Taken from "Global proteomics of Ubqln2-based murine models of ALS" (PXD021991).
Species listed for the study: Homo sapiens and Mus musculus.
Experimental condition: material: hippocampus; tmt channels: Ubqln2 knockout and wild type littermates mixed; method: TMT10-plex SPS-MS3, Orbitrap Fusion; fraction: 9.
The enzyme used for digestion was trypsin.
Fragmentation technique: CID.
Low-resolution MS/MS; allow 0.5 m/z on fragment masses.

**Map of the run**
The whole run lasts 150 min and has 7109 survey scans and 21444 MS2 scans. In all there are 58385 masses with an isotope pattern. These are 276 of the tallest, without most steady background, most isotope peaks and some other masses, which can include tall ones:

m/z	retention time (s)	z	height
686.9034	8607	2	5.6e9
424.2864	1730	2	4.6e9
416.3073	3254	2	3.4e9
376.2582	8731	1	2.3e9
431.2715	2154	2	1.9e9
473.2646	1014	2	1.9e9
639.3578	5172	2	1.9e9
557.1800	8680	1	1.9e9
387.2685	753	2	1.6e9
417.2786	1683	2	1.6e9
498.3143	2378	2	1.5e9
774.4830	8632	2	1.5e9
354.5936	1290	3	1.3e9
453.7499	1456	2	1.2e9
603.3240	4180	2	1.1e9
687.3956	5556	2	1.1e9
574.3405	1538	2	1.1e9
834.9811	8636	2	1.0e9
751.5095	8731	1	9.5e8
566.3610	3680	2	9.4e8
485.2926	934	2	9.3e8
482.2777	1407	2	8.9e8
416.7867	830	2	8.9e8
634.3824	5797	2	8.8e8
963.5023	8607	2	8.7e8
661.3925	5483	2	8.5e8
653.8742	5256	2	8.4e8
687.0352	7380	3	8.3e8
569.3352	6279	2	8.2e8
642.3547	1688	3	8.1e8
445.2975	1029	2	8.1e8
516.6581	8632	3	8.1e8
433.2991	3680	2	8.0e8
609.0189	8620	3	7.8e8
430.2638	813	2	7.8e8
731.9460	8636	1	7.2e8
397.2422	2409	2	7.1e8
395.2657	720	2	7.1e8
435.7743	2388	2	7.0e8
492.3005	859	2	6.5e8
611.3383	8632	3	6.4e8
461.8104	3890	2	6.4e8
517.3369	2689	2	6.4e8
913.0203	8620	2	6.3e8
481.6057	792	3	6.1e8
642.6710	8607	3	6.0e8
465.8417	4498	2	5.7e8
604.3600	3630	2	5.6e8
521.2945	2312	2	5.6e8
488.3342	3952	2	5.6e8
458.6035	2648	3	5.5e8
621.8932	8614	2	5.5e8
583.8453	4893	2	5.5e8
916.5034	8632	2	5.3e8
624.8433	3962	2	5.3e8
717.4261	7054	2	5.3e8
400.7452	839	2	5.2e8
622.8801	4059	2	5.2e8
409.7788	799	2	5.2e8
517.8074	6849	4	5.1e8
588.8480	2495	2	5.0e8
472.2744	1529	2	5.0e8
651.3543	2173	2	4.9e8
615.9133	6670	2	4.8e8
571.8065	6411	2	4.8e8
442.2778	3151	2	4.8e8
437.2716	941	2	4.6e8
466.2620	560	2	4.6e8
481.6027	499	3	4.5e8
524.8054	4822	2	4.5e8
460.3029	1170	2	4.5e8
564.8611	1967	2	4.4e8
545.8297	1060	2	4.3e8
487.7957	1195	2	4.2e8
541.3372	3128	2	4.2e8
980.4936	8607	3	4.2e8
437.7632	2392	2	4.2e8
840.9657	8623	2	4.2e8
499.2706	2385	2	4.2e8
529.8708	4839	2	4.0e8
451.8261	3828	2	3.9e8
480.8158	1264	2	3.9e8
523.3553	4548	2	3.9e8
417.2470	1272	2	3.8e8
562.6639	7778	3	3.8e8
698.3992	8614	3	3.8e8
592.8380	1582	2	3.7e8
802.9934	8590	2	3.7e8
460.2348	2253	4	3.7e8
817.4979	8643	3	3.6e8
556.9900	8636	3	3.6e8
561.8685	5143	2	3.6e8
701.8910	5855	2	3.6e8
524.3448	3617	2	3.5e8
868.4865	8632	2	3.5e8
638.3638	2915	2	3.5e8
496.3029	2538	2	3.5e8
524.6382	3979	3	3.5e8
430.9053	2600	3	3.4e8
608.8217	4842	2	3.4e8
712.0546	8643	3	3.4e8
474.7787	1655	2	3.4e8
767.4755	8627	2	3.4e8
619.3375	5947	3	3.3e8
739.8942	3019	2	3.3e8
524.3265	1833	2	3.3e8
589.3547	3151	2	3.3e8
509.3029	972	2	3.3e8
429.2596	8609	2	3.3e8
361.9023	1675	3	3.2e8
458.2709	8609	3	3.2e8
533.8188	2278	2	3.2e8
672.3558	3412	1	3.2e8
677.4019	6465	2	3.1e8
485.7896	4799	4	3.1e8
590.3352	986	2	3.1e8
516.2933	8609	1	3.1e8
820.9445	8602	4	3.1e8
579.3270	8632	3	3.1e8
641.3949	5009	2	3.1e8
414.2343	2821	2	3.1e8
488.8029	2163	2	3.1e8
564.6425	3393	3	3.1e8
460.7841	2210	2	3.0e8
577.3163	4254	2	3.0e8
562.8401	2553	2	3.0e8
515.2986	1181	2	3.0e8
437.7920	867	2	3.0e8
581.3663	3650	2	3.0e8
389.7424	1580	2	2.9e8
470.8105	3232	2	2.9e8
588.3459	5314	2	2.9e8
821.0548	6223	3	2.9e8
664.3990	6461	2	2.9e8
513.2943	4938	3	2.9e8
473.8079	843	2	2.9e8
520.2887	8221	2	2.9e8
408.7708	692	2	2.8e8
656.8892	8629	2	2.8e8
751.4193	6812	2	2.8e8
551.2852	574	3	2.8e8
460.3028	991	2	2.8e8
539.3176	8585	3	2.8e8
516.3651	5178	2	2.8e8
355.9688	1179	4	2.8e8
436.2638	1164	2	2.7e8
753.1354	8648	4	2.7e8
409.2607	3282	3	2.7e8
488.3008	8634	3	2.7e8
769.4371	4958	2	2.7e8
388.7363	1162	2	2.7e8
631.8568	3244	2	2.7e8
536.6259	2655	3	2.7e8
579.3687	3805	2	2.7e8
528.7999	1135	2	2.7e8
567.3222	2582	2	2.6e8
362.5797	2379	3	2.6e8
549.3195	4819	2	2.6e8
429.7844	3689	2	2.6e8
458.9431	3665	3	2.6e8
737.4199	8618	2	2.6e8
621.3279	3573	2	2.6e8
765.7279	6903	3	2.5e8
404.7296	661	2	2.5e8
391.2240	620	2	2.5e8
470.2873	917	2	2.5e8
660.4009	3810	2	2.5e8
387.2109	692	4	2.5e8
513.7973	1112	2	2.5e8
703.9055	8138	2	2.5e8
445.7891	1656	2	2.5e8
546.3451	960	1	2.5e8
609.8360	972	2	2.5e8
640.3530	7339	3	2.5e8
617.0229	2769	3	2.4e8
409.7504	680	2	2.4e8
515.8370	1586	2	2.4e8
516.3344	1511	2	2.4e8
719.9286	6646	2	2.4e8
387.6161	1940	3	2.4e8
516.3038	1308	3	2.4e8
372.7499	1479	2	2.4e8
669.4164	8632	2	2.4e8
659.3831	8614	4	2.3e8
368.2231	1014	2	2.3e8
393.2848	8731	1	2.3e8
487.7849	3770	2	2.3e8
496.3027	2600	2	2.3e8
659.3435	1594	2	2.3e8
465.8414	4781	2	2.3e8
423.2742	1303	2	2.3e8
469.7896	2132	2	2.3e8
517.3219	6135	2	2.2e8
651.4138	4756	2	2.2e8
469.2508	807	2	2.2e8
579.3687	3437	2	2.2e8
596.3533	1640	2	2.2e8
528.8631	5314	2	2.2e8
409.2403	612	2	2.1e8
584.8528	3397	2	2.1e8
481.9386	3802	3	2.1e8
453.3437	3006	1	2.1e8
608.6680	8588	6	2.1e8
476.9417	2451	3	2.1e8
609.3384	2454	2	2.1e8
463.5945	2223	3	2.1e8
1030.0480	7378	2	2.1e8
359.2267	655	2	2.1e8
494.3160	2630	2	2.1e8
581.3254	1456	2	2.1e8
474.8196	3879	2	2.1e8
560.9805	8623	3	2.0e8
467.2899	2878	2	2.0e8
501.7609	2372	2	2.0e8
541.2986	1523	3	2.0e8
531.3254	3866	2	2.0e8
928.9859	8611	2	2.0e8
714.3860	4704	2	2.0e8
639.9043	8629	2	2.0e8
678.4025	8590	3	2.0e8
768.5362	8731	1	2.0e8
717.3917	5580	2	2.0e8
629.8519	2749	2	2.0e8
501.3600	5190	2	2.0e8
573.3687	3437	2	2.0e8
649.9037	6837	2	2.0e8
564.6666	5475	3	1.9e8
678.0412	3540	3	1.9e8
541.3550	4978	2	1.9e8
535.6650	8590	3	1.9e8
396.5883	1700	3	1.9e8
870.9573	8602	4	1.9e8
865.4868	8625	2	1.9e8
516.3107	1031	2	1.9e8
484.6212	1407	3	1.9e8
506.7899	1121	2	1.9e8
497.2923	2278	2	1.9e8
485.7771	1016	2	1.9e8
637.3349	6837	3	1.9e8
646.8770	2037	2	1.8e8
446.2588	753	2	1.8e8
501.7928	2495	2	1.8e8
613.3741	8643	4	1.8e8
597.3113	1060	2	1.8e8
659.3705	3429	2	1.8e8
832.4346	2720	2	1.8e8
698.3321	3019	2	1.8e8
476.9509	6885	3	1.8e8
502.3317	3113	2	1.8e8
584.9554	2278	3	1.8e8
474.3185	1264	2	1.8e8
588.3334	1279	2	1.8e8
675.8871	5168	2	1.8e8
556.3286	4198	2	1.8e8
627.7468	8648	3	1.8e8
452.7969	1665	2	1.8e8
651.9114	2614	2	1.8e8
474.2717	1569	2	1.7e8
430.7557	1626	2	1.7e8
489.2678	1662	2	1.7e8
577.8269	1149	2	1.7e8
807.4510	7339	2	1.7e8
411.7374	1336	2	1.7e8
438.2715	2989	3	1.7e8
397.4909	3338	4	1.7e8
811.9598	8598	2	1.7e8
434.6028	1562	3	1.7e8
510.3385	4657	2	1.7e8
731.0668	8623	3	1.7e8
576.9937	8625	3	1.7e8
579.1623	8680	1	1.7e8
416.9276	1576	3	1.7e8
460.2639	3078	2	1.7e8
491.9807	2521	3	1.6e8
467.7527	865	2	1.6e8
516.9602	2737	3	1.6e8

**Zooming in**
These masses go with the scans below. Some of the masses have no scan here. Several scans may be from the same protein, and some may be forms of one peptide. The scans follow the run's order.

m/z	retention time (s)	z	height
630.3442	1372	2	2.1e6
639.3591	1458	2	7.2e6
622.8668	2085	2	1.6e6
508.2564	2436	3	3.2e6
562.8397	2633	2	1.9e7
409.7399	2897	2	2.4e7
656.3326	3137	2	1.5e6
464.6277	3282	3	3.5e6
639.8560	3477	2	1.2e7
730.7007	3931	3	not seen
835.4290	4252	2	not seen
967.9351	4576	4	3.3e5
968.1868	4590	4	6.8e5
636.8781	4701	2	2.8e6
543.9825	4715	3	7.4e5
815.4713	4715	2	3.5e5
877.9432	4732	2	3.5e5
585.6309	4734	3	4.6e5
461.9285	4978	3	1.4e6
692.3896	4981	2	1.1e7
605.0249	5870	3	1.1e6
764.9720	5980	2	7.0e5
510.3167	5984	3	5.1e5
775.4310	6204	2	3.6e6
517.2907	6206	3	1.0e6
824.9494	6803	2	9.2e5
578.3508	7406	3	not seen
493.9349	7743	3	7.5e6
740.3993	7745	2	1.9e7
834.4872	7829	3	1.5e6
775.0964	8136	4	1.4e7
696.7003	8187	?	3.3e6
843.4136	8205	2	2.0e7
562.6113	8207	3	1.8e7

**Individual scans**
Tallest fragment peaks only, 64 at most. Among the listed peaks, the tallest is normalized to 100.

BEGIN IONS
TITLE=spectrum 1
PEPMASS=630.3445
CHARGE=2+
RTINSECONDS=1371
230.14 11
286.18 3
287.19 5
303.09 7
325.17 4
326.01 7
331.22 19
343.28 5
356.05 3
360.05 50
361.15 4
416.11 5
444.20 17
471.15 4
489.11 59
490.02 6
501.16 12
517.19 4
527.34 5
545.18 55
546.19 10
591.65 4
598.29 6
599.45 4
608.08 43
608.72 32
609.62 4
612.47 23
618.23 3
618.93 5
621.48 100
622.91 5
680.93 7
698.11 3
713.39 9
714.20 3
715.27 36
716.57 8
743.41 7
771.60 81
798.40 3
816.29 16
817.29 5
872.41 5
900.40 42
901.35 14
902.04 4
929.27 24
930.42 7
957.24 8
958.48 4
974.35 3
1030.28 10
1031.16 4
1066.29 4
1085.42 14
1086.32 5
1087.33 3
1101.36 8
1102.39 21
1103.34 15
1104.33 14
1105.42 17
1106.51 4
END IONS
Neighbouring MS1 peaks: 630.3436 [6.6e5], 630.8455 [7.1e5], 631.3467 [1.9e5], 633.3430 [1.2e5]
Fragment ions: y(3) 360.05; y(4) 489.11; y(5) 618.23; y(6) 715.27; y(7) 816.29; y(8) 929.27; b(1) 331.22; b(2) 444.20; b(3) 545.18; b(6) 900.40; b(7) 957.24; b(8) 1085.42; y(2)-NH3 286.18; y(4)-H2O 471.15; y(7)-H2O 798.40; b(3)-H2O 527.34; a(2) 416.11; a(3) 517.19; a(6) 872.41; precursor-H2O 2+ 621.48; y(3) isotope 361.15; y(4) isotope 490.02; b(3) isotope 546.19; y(7) isotope 817.29; b(6) isotope 901.35; y(8) isotope 930.42; b(8) isotope 1086.32
Likeliest peptide: (tmt)-TLTPEEGQR
Match probability: 0.99

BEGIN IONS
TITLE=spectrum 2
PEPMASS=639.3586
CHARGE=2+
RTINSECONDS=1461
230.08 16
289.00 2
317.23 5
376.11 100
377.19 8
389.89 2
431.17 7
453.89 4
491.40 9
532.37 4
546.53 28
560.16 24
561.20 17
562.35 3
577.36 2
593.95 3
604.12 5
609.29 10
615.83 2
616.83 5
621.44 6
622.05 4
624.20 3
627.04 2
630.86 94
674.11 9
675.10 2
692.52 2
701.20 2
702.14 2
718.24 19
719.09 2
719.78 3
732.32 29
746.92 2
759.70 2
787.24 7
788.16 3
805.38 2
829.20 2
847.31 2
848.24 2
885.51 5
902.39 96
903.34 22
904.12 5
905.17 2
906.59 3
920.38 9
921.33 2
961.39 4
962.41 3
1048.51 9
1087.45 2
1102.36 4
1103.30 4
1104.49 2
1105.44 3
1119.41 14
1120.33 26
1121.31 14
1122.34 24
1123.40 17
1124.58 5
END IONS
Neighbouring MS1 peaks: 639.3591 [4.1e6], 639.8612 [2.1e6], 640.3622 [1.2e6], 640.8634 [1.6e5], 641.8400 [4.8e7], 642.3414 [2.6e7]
Fragment ions: y(1) 376.11; y(2) 491.40; y(3) 604.12; y(4) 718.24; y(5) 847.31; y(6) 961.39; b(1) 317.23; b(2) 431.17; b(3) 560.16; b(4) 674.11; b(5) 787.24; b(6) 902.39; y(4)-NH3 701.20; y(5)-H2O 829.20; a(1) 289.00; y(1) isotope 377.19; b(4) isotope 675.10; y(4) isotope 719.09; b(5) isotope 788.16; b(6) isotope 903.34; y(6) isotope 962.41
Likeliest peptide: (tmt)-SNENLDK(tmt)
Match probability: 0.99

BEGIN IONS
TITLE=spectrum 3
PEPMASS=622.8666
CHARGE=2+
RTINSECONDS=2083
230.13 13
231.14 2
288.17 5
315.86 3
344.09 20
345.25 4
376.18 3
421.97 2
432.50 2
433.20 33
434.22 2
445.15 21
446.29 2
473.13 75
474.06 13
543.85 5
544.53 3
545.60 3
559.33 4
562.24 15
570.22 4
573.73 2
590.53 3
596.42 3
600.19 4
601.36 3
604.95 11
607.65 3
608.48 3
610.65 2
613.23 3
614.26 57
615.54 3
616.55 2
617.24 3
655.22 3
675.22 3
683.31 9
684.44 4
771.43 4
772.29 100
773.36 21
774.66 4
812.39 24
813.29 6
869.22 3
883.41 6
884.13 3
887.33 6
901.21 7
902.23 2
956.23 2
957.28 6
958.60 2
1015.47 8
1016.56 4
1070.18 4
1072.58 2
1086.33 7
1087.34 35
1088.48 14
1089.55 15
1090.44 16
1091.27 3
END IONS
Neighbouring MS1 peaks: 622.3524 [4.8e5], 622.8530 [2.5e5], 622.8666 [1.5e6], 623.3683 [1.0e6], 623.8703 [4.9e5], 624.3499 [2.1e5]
Fragment ions: y(1) 376.18; y(2) 433.20; y(3) 562.24; y(5) 772.29; b(1) 344.09; b(2) 473.13; b(3) 570.22; b(4) 683.31; b(5) 812.39; y(6)-H2O 883.41; a(2) 445.15; y(2) isotope 434.22; b(2) isotope 474.06; b(4) isotope 684.44; y(5) isotope 773.36; b(5) isotope 813.29
Likeliest peptide: (tmt)-NEPIEGK(tmt)
Match probability: 0.98

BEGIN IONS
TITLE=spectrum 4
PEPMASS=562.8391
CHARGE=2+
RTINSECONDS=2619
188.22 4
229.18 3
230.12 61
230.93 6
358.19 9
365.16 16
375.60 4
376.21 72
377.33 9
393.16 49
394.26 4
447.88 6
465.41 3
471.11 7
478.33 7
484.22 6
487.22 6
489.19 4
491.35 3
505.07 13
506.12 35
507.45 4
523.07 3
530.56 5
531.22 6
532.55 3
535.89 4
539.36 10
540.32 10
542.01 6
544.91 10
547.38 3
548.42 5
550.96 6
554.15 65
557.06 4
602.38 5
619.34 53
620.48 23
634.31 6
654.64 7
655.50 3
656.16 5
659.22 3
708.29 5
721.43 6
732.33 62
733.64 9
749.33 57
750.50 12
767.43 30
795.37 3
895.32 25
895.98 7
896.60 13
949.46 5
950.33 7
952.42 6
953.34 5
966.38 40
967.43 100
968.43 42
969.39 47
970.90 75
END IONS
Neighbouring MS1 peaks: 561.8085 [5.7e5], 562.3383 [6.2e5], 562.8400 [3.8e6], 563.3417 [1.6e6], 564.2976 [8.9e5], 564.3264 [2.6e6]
Fragment ions: none made
Likeliest peptide: unidentified

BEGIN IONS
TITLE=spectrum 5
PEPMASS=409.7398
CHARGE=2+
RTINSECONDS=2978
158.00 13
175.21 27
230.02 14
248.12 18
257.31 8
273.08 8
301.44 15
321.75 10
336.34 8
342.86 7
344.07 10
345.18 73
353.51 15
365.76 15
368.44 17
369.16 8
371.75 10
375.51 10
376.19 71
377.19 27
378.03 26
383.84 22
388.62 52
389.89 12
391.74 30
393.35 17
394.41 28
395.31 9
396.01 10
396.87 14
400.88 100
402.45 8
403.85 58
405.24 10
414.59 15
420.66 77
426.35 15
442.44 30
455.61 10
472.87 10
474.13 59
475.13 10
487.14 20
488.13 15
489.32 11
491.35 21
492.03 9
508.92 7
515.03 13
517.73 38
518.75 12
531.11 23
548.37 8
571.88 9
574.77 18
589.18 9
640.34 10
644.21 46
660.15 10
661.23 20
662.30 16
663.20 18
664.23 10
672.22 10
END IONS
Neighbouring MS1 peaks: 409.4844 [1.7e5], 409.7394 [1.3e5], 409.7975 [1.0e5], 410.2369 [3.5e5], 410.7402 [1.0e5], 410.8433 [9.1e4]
Fragment ions: none made
Likeliest peptide: unassigned

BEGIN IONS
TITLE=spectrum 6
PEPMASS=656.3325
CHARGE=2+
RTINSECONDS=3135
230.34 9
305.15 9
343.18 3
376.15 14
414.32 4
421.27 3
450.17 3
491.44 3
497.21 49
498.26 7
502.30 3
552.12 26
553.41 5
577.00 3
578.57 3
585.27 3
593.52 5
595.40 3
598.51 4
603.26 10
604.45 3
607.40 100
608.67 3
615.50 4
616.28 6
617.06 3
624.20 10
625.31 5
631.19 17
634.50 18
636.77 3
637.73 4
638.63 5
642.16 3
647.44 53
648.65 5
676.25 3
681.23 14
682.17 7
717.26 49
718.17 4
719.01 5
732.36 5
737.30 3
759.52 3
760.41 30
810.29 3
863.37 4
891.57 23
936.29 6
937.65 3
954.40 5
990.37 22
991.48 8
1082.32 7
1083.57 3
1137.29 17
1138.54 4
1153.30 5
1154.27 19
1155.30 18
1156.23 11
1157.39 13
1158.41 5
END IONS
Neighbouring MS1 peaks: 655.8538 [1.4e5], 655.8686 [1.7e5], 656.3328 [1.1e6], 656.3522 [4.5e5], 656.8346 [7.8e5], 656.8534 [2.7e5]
Fragment ions: y(3) 421.27; y(4) 552.12; y(5) 681.23; y(6) 810.29; b(3) 502.30; b(4) 631.19; b(5) 760.41; b(7) 990.37; b(8) 1137.29; y(2)-NH3 305.15; a(4) 603.26; precursor-H2O 2+ 647.44; y(5) isotope 682.17; b(7) isotope 991.48
Likeliest peptide: (tmt)-GTNEEMVFR
Match probability: 0.99

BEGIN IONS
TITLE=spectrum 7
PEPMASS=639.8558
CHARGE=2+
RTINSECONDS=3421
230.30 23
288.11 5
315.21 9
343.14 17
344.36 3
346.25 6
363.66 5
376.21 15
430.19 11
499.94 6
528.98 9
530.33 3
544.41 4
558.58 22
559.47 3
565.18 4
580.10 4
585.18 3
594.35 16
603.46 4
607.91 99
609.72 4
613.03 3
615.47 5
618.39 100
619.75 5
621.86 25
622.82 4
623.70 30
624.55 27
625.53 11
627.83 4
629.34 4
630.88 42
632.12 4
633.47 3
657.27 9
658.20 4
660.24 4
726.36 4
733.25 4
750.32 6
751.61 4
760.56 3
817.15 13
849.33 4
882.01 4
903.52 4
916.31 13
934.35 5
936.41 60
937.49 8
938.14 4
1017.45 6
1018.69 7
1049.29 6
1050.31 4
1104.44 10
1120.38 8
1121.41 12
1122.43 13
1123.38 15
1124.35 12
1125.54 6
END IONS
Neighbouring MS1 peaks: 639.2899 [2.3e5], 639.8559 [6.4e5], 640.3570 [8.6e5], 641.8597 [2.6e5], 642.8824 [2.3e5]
Fragment ions: y(6) 750.32; y(7) 849.33; y(8) 936.41; b(1) 343.14; b(2) 430.19; b(3) 528.98; b(4) 657.27; b(5) 817.15; b(6) 916.31; b(7) 1017.45; b(8) 1104.44; y(6)-NH3 733.25; a(1) 315.21; precursor-H2O 2+ 630.88; b(4) isotope 658.20; y(8) isotope 937.49
Likeliest peptide: (tmt)-ISVQC(cam)VTSR
Match probability: 0.99

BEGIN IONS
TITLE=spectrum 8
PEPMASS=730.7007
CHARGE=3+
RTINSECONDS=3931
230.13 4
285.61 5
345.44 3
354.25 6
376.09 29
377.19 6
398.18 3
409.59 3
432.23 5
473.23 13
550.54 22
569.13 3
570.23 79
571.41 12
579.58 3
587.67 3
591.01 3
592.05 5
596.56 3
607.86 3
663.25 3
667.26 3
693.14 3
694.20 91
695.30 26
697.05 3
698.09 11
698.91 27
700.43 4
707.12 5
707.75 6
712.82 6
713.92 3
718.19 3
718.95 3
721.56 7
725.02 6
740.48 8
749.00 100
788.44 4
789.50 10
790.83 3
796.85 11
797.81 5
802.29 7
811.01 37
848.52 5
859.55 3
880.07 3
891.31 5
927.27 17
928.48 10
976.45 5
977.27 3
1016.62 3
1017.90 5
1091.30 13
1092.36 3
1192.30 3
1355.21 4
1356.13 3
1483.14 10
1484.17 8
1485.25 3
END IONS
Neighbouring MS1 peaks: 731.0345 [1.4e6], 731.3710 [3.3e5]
Fragment ions: y(1) 376.09; y(2) 473.23; y(3) 570.23; y(3) 2+ 285.61; y(4) 2+ 354.25; y(7) 2+ 550.54; y(8) 2+ 607.86; y(10) 2+ 700.43; y(11) 2+ 749.00; b(2) 432.23; b(4) 694.20; b(7) 976.45; b(8) 1091.30; b(9) 1192.30; b(9) 2+ 596.56; b(12) 2+ 811.01; b(9)-H2O 2+ 587.67; y(1) isotope 377.19; y(3) isotope 571.41; b(4) isotope 695.30; b(7) isotope 977.27; b(8) isotope 1092.36
Likeliest peptide: (tmt)-SDFDPGQDTYQHPPK(tmt)
Match probability: 0.99

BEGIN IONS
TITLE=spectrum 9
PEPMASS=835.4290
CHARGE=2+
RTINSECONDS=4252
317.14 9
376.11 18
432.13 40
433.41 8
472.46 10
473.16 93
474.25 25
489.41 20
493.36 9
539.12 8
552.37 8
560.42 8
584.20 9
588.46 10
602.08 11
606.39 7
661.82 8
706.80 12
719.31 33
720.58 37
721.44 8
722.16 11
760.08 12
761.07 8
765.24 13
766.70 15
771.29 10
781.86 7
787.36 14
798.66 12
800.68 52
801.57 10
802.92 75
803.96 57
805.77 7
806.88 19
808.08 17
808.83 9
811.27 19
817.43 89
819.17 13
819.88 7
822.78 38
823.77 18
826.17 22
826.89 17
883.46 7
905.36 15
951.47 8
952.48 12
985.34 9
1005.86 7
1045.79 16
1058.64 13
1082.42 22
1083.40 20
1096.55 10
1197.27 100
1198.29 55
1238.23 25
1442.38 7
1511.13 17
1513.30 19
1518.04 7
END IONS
Fragment ions: y(1) 376.11; y(2) 473.16; y(3) 602.08; y(4) 765.24; y(6) 951.47; y(7) 1082.42; b(1) 317.14; b(2) 432.13; b(5) 719.31; b(7) 905.36; b(9) 1197.27; y(3)-H2O 584.20; precursor-H2O 2+ 826.17; y(2) isotope 474.25; b(9) isotope 1198.29
Likeliest peptide: (tmt)-SDGVMGEYEPK(tmt)
Match probability: 0.99

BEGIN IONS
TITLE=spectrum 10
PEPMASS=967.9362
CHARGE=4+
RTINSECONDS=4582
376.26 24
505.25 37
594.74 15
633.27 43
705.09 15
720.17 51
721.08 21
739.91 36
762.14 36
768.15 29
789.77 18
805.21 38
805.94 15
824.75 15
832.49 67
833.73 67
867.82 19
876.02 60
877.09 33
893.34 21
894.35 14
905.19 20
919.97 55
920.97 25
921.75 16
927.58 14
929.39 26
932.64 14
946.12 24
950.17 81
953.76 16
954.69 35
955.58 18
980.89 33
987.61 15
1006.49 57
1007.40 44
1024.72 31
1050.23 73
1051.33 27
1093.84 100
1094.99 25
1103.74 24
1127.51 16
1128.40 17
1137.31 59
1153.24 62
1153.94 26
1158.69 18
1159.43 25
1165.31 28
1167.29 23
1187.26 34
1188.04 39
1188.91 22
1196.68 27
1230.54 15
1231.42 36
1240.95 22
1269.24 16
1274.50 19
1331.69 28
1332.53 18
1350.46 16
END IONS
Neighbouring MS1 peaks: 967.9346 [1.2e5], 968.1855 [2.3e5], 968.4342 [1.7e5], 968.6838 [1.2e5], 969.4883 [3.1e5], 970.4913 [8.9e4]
Fragment ions: y(1) 376.26; y(2) 505.25; y(3) 633.27; y(4) 762.14; y(5) 893.34; y(7) 1127.51; y(13) 2+ 832.49; y(14) 2+ 876.02; y(17) 2+ 1006.49; y(18) 2+ 1050.23; y(19) 2+ 1093.84; y(20) 2+ 1137.31; y(21) 2+ 1187.26; y(22) 2+ 1231.42; y(23) 2+ 1274.50; b(6) 720.17; b(19) 2+ 929.39; b(23) 2+ 1103.74; b(25) 2+ 1167.29; b(26) 2+ 1240.95; b(6) isotope 721.08; y(5) isotope 894.35
Likeliest peptide: (tmt)-TSGSGTPSGSSADSSTSSSSSSSGAFSSSYAMEQEK(tmt)
Match probability: 0.99

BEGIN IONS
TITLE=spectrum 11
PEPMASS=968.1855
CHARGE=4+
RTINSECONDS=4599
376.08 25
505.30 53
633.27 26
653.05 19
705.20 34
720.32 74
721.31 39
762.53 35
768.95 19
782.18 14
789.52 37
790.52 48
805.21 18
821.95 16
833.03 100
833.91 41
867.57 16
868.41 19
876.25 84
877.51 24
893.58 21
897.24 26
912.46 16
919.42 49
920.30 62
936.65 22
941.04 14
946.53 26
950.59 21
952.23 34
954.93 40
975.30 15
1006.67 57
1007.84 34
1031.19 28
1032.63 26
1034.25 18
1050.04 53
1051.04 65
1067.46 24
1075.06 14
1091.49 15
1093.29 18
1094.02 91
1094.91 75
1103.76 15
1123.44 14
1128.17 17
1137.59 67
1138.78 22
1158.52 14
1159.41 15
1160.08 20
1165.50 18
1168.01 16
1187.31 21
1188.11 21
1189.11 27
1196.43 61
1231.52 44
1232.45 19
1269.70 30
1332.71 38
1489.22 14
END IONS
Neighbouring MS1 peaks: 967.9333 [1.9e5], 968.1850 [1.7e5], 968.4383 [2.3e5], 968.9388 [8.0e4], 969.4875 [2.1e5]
Fragment ions: y(1) 376.08; y(2) 505.30; y(3) 633.27; y(4) 762.53; y(5) 893.58; y(15) 2+ 919.42; y(17) 2+ 1006.67; y(18) 2+ 1050.04; y(19) 2+ 1093.29; y(22) 2+ 1231.52; b(6) 720.32; b(23) 2+ 1103.76; y(6)-H2O 946.53; y(20)-H2O 2+ 1128.17; b(22)-H2O 2+ 1051.04; b(25)-H2O 2+ 1158.52; b(6) isotope 721.31
Likeliest peptide: (tmt)-TSGSGTPSGSSADSSTSSSSSSSGAFSSSYAMEQEK(tmt) isolated at M+1
Match probability: 0.85
Other candidates: anything else (prob. 0.15)

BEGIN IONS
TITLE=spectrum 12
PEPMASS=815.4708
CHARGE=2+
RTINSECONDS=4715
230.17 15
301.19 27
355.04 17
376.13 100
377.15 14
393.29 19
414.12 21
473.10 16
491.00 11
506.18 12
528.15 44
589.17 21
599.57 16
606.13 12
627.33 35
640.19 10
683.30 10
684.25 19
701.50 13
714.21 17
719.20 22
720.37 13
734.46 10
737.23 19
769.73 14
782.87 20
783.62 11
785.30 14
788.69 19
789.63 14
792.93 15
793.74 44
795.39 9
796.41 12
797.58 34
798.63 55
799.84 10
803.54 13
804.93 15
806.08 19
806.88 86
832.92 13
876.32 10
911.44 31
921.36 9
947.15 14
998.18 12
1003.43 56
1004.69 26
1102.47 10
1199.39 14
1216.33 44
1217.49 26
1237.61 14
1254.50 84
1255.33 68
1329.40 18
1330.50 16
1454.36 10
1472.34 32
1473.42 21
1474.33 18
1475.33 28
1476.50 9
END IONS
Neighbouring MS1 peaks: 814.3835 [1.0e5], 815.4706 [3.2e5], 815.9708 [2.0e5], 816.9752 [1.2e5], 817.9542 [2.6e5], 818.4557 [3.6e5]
Fragment ions: y(1) 376.13; y(4) 719.20; y(7) 1003.43; y(8) 1102.47; y(9) 1216.33; b(1) 301.19; b(2) 414.12; b(3) 528.15; b(4) 627.33; b(5) 684.25; b(7) 911.44; b(10) 1254.50; y(1) isotope 377.15; y(4) isotope 720.37; y(9) isotope 1217.49; b(10) isotope 1255.33
Likeliest peptide: (tmt)-AINVGNINNDK(tmt)
Match probability: 0.99

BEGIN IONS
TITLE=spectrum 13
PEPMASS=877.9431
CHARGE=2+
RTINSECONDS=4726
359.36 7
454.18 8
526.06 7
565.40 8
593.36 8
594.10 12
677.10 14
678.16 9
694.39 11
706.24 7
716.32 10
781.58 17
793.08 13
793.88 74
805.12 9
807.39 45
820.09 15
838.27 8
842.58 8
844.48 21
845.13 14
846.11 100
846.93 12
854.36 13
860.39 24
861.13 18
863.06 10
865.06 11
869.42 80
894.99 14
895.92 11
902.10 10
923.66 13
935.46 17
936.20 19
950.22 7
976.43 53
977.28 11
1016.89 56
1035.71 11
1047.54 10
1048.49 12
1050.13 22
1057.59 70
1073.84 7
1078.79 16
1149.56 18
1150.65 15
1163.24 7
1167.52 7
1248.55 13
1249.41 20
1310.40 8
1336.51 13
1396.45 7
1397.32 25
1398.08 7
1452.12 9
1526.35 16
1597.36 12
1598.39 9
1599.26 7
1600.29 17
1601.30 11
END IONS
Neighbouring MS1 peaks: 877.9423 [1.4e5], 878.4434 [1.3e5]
Fragment ions: y(9) 935.46; y(13) 1396.45; b(1) 359.36; b(3) 593.36; b(4) 706.24; b(8) 1149.56; b(9) 1248.55; a(3) 565.40; precursor-H2O 2+ 869.42; b(8) isotope 1150.65
Likeliest peptide: (tmt)-ESFLNEEAVSASSR
Match probability: 0.90

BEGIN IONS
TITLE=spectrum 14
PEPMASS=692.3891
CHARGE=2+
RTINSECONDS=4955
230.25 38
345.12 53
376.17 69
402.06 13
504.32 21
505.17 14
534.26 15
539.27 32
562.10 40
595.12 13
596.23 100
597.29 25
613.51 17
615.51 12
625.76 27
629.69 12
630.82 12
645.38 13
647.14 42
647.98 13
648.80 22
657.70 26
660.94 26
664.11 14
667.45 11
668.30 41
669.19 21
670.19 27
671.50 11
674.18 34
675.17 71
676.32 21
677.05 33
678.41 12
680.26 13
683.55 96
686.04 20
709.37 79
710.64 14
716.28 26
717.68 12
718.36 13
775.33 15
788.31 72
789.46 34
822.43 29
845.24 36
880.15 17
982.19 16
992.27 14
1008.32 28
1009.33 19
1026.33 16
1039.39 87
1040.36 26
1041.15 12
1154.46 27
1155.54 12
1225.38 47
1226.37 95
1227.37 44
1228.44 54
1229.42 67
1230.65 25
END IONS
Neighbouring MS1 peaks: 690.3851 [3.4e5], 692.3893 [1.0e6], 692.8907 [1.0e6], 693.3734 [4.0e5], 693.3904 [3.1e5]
Fragment ions: y(1) 376.17; y(2) 539.27; y(3) 596.23; y(4) 709.37; y(5) 822.43; y(7) 1039.39; b(1) 345.12; b(2) 402.06; b(3) 562.10; b(4) 675.17; b(5) 788.31; b(6) 845.24; b(7) 1008.32; a(3) 534.26; precursor-H2O 2+ 683.55; y(3) isotope 597.29; b(4) isotope 676.32; b(5) isotope 789.46; b(7) isotope 1009.33; y(7) isotope 1040.36
Likeliest peptide: (tmt)-DGC(cam)ILGYK(tmt)
Match probability: 0.99

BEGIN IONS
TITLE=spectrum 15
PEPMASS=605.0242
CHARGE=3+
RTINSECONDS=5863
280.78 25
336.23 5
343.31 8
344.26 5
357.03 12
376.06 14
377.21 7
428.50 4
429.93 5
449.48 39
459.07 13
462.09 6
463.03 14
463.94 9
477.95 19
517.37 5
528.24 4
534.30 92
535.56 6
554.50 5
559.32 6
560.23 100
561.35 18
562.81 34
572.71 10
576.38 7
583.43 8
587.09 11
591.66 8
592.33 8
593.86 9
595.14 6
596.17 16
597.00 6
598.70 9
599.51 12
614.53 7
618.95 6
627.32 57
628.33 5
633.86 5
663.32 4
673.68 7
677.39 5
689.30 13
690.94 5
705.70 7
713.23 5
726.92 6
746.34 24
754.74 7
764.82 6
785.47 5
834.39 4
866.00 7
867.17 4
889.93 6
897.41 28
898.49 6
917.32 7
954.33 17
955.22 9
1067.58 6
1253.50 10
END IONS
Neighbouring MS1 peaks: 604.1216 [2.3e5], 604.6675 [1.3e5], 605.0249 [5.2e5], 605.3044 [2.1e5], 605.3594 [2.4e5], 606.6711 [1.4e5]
Fragment ions: y(1) 376.06; y(2) 463.03; y(3) 560.23; y(3) 2+ 280.78; y(4) 689.30; y(5) 746.34; y(7) 2+ 459.07; y(9) 2+ 572.71; b(7) 897.41; b(7) 2+ 449.48; b(8) 954.33; b(8) 2+ 477.95; b(9) 1067.58; b(9) 2+ 534.30; b(10) 2+ 562.81; b(11) 1253.50; b(11) 2+ 627.32; y(3) isotope 561.35; b(7) isotope 898.49; b(8) isotope 955.22
Likeliest peptide: (tmt)-VVAGNNIGIGEPSK(tmt)
Match probability: 0.99

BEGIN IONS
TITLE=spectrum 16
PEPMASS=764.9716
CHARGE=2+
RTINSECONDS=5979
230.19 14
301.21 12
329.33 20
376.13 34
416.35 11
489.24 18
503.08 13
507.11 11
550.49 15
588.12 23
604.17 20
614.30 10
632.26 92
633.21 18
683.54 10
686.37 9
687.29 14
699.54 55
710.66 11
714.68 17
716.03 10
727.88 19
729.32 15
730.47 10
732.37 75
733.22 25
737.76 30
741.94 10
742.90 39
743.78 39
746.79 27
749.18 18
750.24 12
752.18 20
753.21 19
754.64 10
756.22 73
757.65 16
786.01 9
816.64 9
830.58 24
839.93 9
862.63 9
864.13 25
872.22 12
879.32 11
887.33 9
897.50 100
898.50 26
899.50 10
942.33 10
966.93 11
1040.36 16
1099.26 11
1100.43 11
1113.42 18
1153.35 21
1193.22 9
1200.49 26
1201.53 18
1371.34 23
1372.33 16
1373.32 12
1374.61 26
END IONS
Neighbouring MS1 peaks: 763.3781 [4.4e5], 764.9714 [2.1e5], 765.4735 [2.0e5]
Fragment ions: y(1) 376.13; y(2) 489.24; y(4) 699.54; y(6) 897.50; y(8) 1113.42; y(9) 1200.49; b(1) 329.33; b(2) 416.35; b(3) 503.08; b(4) 632.26; b(5) 729.32; b(8) 1040.36; b(4)-H2O 614.30; a(1) 301.21; a(4) 604.17; precursor-H2O 2+ 756.22; b(4) isotope 633.21; y(6) isotope 898.50; y(9) isotope 1201.53
Likeliest peptide: (tmt)-VSSEPTPLLK(tmt)
Match probability: 0.99

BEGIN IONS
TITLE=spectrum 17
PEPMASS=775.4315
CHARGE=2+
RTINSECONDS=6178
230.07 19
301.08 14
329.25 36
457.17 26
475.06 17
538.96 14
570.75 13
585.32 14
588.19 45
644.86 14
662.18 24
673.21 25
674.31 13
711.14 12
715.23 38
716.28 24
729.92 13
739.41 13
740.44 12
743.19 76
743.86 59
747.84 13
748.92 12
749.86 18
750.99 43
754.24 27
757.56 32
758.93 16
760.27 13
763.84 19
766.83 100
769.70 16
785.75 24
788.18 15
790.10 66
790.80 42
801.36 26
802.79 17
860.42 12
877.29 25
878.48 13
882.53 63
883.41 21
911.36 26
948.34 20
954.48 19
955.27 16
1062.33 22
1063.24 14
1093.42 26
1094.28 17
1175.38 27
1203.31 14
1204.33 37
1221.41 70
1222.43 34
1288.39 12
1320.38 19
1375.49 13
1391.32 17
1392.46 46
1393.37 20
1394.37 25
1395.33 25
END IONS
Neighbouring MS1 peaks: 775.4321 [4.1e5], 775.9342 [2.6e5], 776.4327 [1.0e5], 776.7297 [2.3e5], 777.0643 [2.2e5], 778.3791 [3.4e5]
Fragment ions: y(7) 877.29; y(9) 1093.42; y(10) 1221.41; b(1) 329.25; b(2) 457.17; b(4) 673.21; b(5) 801.36; b(6) 948.34; b(7) 1062.33; b(8) 1175.38; b(9) 1288.39; b(10) 1375.49; y(7)-NH3 860.42; a(1) 301.08; b(4) isotope 674.31; y(7) isotope 878.48; b(7) isotope 1063.24; y(9) isotope 1094.28; y(10) isotope 1222.43
Likeliest peptide: (tmt)-VQSEQFNLLSR
Match probability: 0.99

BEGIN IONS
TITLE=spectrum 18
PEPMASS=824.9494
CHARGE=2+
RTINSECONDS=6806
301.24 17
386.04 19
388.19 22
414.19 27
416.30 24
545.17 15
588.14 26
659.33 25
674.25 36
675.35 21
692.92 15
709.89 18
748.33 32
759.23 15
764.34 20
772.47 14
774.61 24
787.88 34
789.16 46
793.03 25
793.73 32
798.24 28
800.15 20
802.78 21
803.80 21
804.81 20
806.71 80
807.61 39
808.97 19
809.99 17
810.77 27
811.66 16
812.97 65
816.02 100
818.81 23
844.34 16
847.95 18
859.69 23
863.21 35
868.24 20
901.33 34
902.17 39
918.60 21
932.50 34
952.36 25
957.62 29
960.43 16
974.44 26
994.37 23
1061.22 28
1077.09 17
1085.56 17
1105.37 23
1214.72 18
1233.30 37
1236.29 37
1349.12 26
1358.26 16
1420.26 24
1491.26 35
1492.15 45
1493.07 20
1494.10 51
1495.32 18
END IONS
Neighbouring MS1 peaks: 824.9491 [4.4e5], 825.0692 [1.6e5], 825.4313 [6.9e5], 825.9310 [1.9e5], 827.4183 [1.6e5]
Fragment ions: y(6) 748.33; y(8) 974.44; y(11) 1233.30; b(2) 416.30; b(7) 901.33; y(7)-NH3 844.34; a(2) 388.19; y(5) or b(4) 588.14; y(9) or b(8) 1061.22; precursor-H2O 2+ 816.02
Likeliest peptide: (tmt)-GETASLLC(cam)NISVR
Match probability: 0.90

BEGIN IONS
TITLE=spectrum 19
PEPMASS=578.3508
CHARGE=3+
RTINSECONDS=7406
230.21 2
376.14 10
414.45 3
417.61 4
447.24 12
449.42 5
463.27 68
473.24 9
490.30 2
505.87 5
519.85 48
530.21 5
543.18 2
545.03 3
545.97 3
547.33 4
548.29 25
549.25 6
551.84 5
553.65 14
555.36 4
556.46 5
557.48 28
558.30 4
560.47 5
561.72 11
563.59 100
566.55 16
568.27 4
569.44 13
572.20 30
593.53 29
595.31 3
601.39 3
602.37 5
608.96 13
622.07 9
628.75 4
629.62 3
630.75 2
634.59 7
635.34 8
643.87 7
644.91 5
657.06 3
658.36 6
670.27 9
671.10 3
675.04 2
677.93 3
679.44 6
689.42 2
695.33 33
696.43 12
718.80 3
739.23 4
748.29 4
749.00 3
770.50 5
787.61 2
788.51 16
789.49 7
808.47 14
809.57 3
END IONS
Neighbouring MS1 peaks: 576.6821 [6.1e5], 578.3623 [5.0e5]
Fragment ions: y(1) 376.14; y(2) 447.24; y(3) 548.29; y(4) 695.33; y(5) 808.47; y(6) 2+ 473.24; y(8) 2+ 566.55; y(10) 2+ 658.36; b(4) 602.37; b(5) 689.42; b(6) 788.51; b(7) 2+ 463.27; b(8) 2+ 519.85; b(9) 2+ 593.53; b(10) 2+ 643.87; y(8)-H2O 2+ 557.48; b(11)-H2O 2+ 670.27; b(10)-H2O 2+ or b(10)-NH3 2+ 635.34; precursor-H2O 3+ 572.20; y(3) isotope 549.25; y(4) isotope 696.43; b(6) isotope 789.49; y(5) isotope 809.57
Likeliest peptide: (tmt)-TSLASVHLFTAK(tmt)
Match probability: 0.99

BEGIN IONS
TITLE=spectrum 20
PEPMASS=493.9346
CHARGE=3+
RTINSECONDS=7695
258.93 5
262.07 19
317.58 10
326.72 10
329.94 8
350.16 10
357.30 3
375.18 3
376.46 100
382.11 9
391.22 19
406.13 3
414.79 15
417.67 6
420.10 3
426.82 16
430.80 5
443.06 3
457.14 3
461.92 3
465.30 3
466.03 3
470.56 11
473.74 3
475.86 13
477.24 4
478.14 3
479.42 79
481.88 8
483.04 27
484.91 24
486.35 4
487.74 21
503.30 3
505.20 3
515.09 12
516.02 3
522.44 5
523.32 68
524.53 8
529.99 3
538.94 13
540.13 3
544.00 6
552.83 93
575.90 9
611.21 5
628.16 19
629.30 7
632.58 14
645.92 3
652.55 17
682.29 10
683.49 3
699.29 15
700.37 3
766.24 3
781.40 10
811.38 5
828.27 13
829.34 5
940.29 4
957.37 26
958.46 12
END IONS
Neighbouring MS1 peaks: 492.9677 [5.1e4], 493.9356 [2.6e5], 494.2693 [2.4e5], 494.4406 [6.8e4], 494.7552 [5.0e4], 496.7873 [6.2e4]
Fragment ions: y(1) 376.46; y(2) 523.32; y(2) 2+ 262.07; y(3) 652.55; y(3) 2+ 326.72; y(4) 781.40; y(4) 2+ 391.22; y(5) 2+ 426.82; y(6) 2+ 483.04; y(8) 2+ 575.90; y(9) 2+ 632.58; b(5) 515.09; b(6) 628.16; b(7) 699.29; b(7) 2+ 350.16; b(8) 828.27; b(8) 2+ 414.79; b(9) 957.37; b(9) 2+ 479.42; b(10) 2+ 552.83; b(5) isotope 516.02; b(6) isotope 629.30; b(7) isotope 700.37; b(8) isotope 829.34; b(9) isotope 958.46
Likeliest peptide: TDIANLAEEFK(tmt)
Match probability: 0.99

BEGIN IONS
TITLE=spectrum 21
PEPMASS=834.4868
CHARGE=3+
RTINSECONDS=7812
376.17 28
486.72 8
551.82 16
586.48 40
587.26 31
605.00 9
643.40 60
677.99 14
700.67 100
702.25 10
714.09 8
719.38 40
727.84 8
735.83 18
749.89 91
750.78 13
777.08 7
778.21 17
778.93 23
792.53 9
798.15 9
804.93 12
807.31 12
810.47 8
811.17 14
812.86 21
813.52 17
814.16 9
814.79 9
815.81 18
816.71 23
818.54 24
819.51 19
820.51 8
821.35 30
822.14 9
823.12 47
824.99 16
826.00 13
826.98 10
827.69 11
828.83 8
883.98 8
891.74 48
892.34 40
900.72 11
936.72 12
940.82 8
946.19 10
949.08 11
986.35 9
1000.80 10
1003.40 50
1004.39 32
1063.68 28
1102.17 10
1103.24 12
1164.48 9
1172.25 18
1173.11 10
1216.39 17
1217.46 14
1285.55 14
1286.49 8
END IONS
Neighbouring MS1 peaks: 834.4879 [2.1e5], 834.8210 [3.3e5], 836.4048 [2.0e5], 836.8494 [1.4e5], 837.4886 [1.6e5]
Compared with scan 12, the neutral mass is about 871.51 Da heavier. Recurring here: scan 12's y(1), y(4), y(7) and y(9). Shifted by that mass: scan 12's b(2) to 1285.55 (b(7) here).
Fragment ions: y(1) 376.17; y(4) 719.38; y(6) 946.19; y(7) 1003.40; y(8) 2+ 551.82; y(9) 1216.39; b(7) 1285.55; b(7) 2+ 643.40; b(9) 2+ 749.89; b(10) 2+ 778.21; b(12) 2+ 891.74; b(15) 2+ 1063.68; y(4)-NH3 702.25; y(7)-NH3 986.35; y(11) 2+ or b(8) 2+ 700.67; b(13) 2+ or y(15)-H2O 2+ 949.08; y(7) isotope 1004.39; y(9) isotope 1217.46; b(7) isotope 1286.49
Likeliest peptide: (tmt)-K(tmt)WQVTAINVGNINNDK(tmt)
Match probability: 0.99

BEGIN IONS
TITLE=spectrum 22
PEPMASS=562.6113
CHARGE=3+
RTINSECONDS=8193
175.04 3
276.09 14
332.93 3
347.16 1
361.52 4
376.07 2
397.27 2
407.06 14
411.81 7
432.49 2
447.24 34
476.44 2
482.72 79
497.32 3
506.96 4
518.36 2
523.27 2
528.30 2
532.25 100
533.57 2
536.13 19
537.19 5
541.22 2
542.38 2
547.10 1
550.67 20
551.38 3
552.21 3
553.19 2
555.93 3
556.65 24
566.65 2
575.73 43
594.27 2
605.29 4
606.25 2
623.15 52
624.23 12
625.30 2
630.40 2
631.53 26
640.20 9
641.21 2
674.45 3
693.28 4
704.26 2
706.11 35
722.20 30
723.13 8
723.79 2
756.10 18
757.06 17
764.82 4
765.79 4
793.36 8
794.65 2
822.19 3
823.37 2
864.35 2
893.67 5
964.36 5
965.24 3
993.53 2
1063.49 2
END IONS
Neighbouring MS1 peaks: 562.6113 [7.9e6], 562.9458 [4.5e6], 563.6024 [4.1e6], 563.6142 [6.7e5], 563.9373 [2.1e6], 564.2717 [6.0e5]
Fragment ions: y(1) 175.04; y(2) 276.09; y(3) 407.06; y(4) 536.13; y(5) 623.15; y(6) 722.20; y(6) 2+ 361.52; y(7) 793.36; y(8) 864.35; y(9) 2+ 497.32; b(4) 693.28; b(5) 822.19; b(6) 2+ 447.24; b(7) 964.36; b(7) 2+ 482.72; b(8) 1063.49; b(8) 2+ 532.25; b(10) 2+ 640.20; b(11) 2+ 706.11; b(12) 2+ 756.10; y(6)-H2O 704.26; b(8)-H2O 2+ 523.27; b(9) 2+ or y(11) 2+ 575.73; precursor-H2O 3+ 556.65; y(5) isotope 624.23; y(6) isotope 723.13; b(5) isotope 823.37; b(7) isotope 965.24
Likeliest peptide: (tmt)-FC(cam)GVEAAVSEMTR
Match probability: 0.99

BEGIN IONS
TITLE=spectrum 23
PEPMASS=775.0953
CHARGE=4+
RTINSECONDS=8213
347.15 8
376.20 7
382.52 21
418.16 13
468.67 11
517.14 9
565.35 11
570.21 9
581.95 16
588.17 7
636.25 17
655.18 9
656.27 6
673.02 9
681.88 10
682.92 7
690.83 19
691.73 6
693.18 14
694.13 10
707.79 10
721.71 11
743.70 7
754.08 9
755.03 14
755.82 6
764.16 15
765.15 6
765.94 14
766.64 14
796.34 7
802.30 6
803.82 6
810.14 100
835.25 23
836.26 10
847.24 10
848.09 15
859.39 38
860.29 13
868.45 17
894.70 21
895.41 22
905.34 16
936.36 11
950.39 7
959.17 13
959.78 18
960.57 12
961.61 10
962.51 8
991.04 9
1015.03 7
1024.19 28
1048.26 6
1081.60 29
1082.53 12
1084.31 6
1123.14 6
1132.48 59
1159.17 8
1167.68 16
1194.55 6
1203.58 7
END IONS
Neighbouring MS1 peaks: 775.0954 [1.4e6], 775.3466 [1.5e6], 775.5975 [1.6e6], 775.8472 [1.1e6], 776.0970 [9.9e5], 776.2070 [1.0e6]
Fragment ions: y(4) 588.17; y(11) 2+ 707.79; y(13) 2+ 810.14; y(14) 2+ 859.39; y(15) 2+ 894.70; y(16) 2+ 959.78; y(17) 2+ 1024.19; y(18) 2+ 1081.60; y(19) 3+ 755.03; y(20) 2+ 1167.68; y(21) 3+ 802.30; b(2) 418.16; b(3) 565.35; b(4) 693.18; b(5) 764.16; b(6) 835.25; b(7) 936.36; y(4)-H2O 570.21; y(16)-H2O 2+ 950.39; b(5) isotope 765.15; b(6) isotope 836.26
Likeliest peptide: (tmt)-MGFQAATDEEAVGFAHC(cam)DDLDFEHR
Match probability: 0.99

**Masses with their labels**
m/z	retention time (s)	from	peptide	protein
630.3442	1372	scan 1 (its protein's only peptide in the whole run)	(tmt)-TLTPEEGQR	Stat2 (rests on one peptide)
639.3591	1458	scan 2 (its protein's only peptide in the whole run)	(tmt)-SNENLDK(tmt)	Fyttd1 (rests on one peptide)
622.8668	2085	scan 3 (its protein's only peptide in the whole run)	(tmt)-NEPIEGK(tmt)	Ift81 (rests on one peptide)
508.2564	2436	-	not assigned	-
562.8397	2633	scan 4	not assigned	-
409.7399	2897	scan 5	not assigned	-
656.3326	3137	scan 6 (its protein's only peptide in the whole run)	(tmt)-GTNEEMVFR	Edil3 (rests on one peptide)
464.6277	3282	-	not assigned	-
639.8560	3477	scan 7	(tmt)-ISVQC(cam)VTSR	Rimbp2
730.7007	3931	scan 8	(tmt)-SDFDPGQDTYQHPPK(tmt)	Aco2
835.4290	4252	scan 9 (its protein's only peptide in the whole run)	(tmt)-SDGVMGEYEPK(tmt)	Cntn3 (rests on one peptide)
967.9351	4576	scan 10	(tmt)-TSGSGTPSGSSADSSTSSSSSSSGAFSSSYAMEQEK(tmt)	Usp24
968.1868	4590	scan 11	(tmt)-TSGSGTPSGSSADSSTSSSSSSSGAFSSSYAMEQEK(tmt) isolated at M+1	Usp24
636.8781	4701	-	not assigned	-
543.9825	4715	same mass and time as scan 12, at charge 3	(tmt)-AINVGNINNDK(tmt)	Gria2
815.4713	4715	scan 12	(tmt)-AINVGNINNDK(tmt)	Gria2
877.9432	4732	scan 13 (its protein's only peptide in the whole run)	(tmt)-ESFLNEEAVSASSR	Nsun6 (rests on one peptide)
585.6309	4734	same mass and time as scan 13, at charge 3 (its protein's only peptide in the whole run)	(tmt)-ESFLNEEAVSASSR	Nsun6 (rests on one peptide)
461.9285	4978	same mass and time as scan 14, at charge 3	(tmt)-DGC(cam)ILGYK(tmt)	Sort1
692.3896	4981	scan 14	(tmt)-DGC(cam)ILGYK(tmt)	Sort1
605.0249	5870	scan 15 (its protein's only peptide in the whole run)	(tmt)-VVAGNNIGIGEPSK(tmt)	Cntn6 (rests on one peptide)
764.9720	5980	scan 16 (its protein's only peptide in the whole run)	(tmt)-VSSEPTPLLK(tmt)	Ahdc1 (rests on one peptide)
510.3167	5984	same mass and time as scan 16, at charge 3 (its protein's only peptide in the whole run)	(tmt)-VSSEPTPLLK(tmt)	Ahdc1 (rests on one peptide)
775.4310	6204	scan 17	(tmt)-VQSEQFNLLSR	Rimbp2
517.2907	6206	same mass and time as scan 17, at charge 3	(tmt)-VQSEQFNLLSR	Rimbp2
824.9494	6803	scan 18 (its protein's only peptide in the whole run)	(tmt)-GETASLLC(cam)NISVR	Igsf8 (rests on one peptide)
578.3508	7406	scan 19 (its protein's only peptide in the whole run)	(tmt)-TSLASVHLFTAK(tmt)	Vps51 (rests on one peptide)
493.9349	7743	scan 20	TDIANLAEEFK(tmt)	Aco2
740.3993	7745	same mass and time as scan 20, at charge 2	TDIANLAEEFK(tmt)	Aco2
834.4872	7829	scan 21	(tmt)-K(tmt)WQVTAINVGNINNDK(tmt)	Gria2
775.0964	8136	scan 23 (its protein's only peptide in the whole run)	(tmt)-MGFQAATDEEAVGFAHC(cam)DDLDFEHR	Slc32a1 (rests on one peptide)
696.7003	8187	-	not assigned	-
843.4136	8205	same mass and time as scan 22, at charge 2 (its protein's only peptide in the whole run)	(tmt)-FC(cam)GVEAAVSEMTR	Psph (rests on one peptide)
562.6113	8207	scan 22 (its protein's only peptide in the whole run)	(tmt)-FC(cam)GVEAAVSEMTR	Psph (rests on one peptide)

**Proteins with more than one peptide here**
- Scans 7 and 17: 2 peptides of RIMS-binding protein 2 (Rimbp2, Q80U40). These scans cover residues 63-73 and 380-388 of its 1072 residues.
- Scans 8 and 20: 2 peptides of Aconitate hydratase, mitochondrial (Aco2, Q99KI0). These scans cover residues 313-323 and 535-549 of its 780 residues.
- Scans 12 and 21: 2 peptides of Glutamate receptor 2 (Gria2, P23819). These scans cover residues 172-187 of its 883 residues.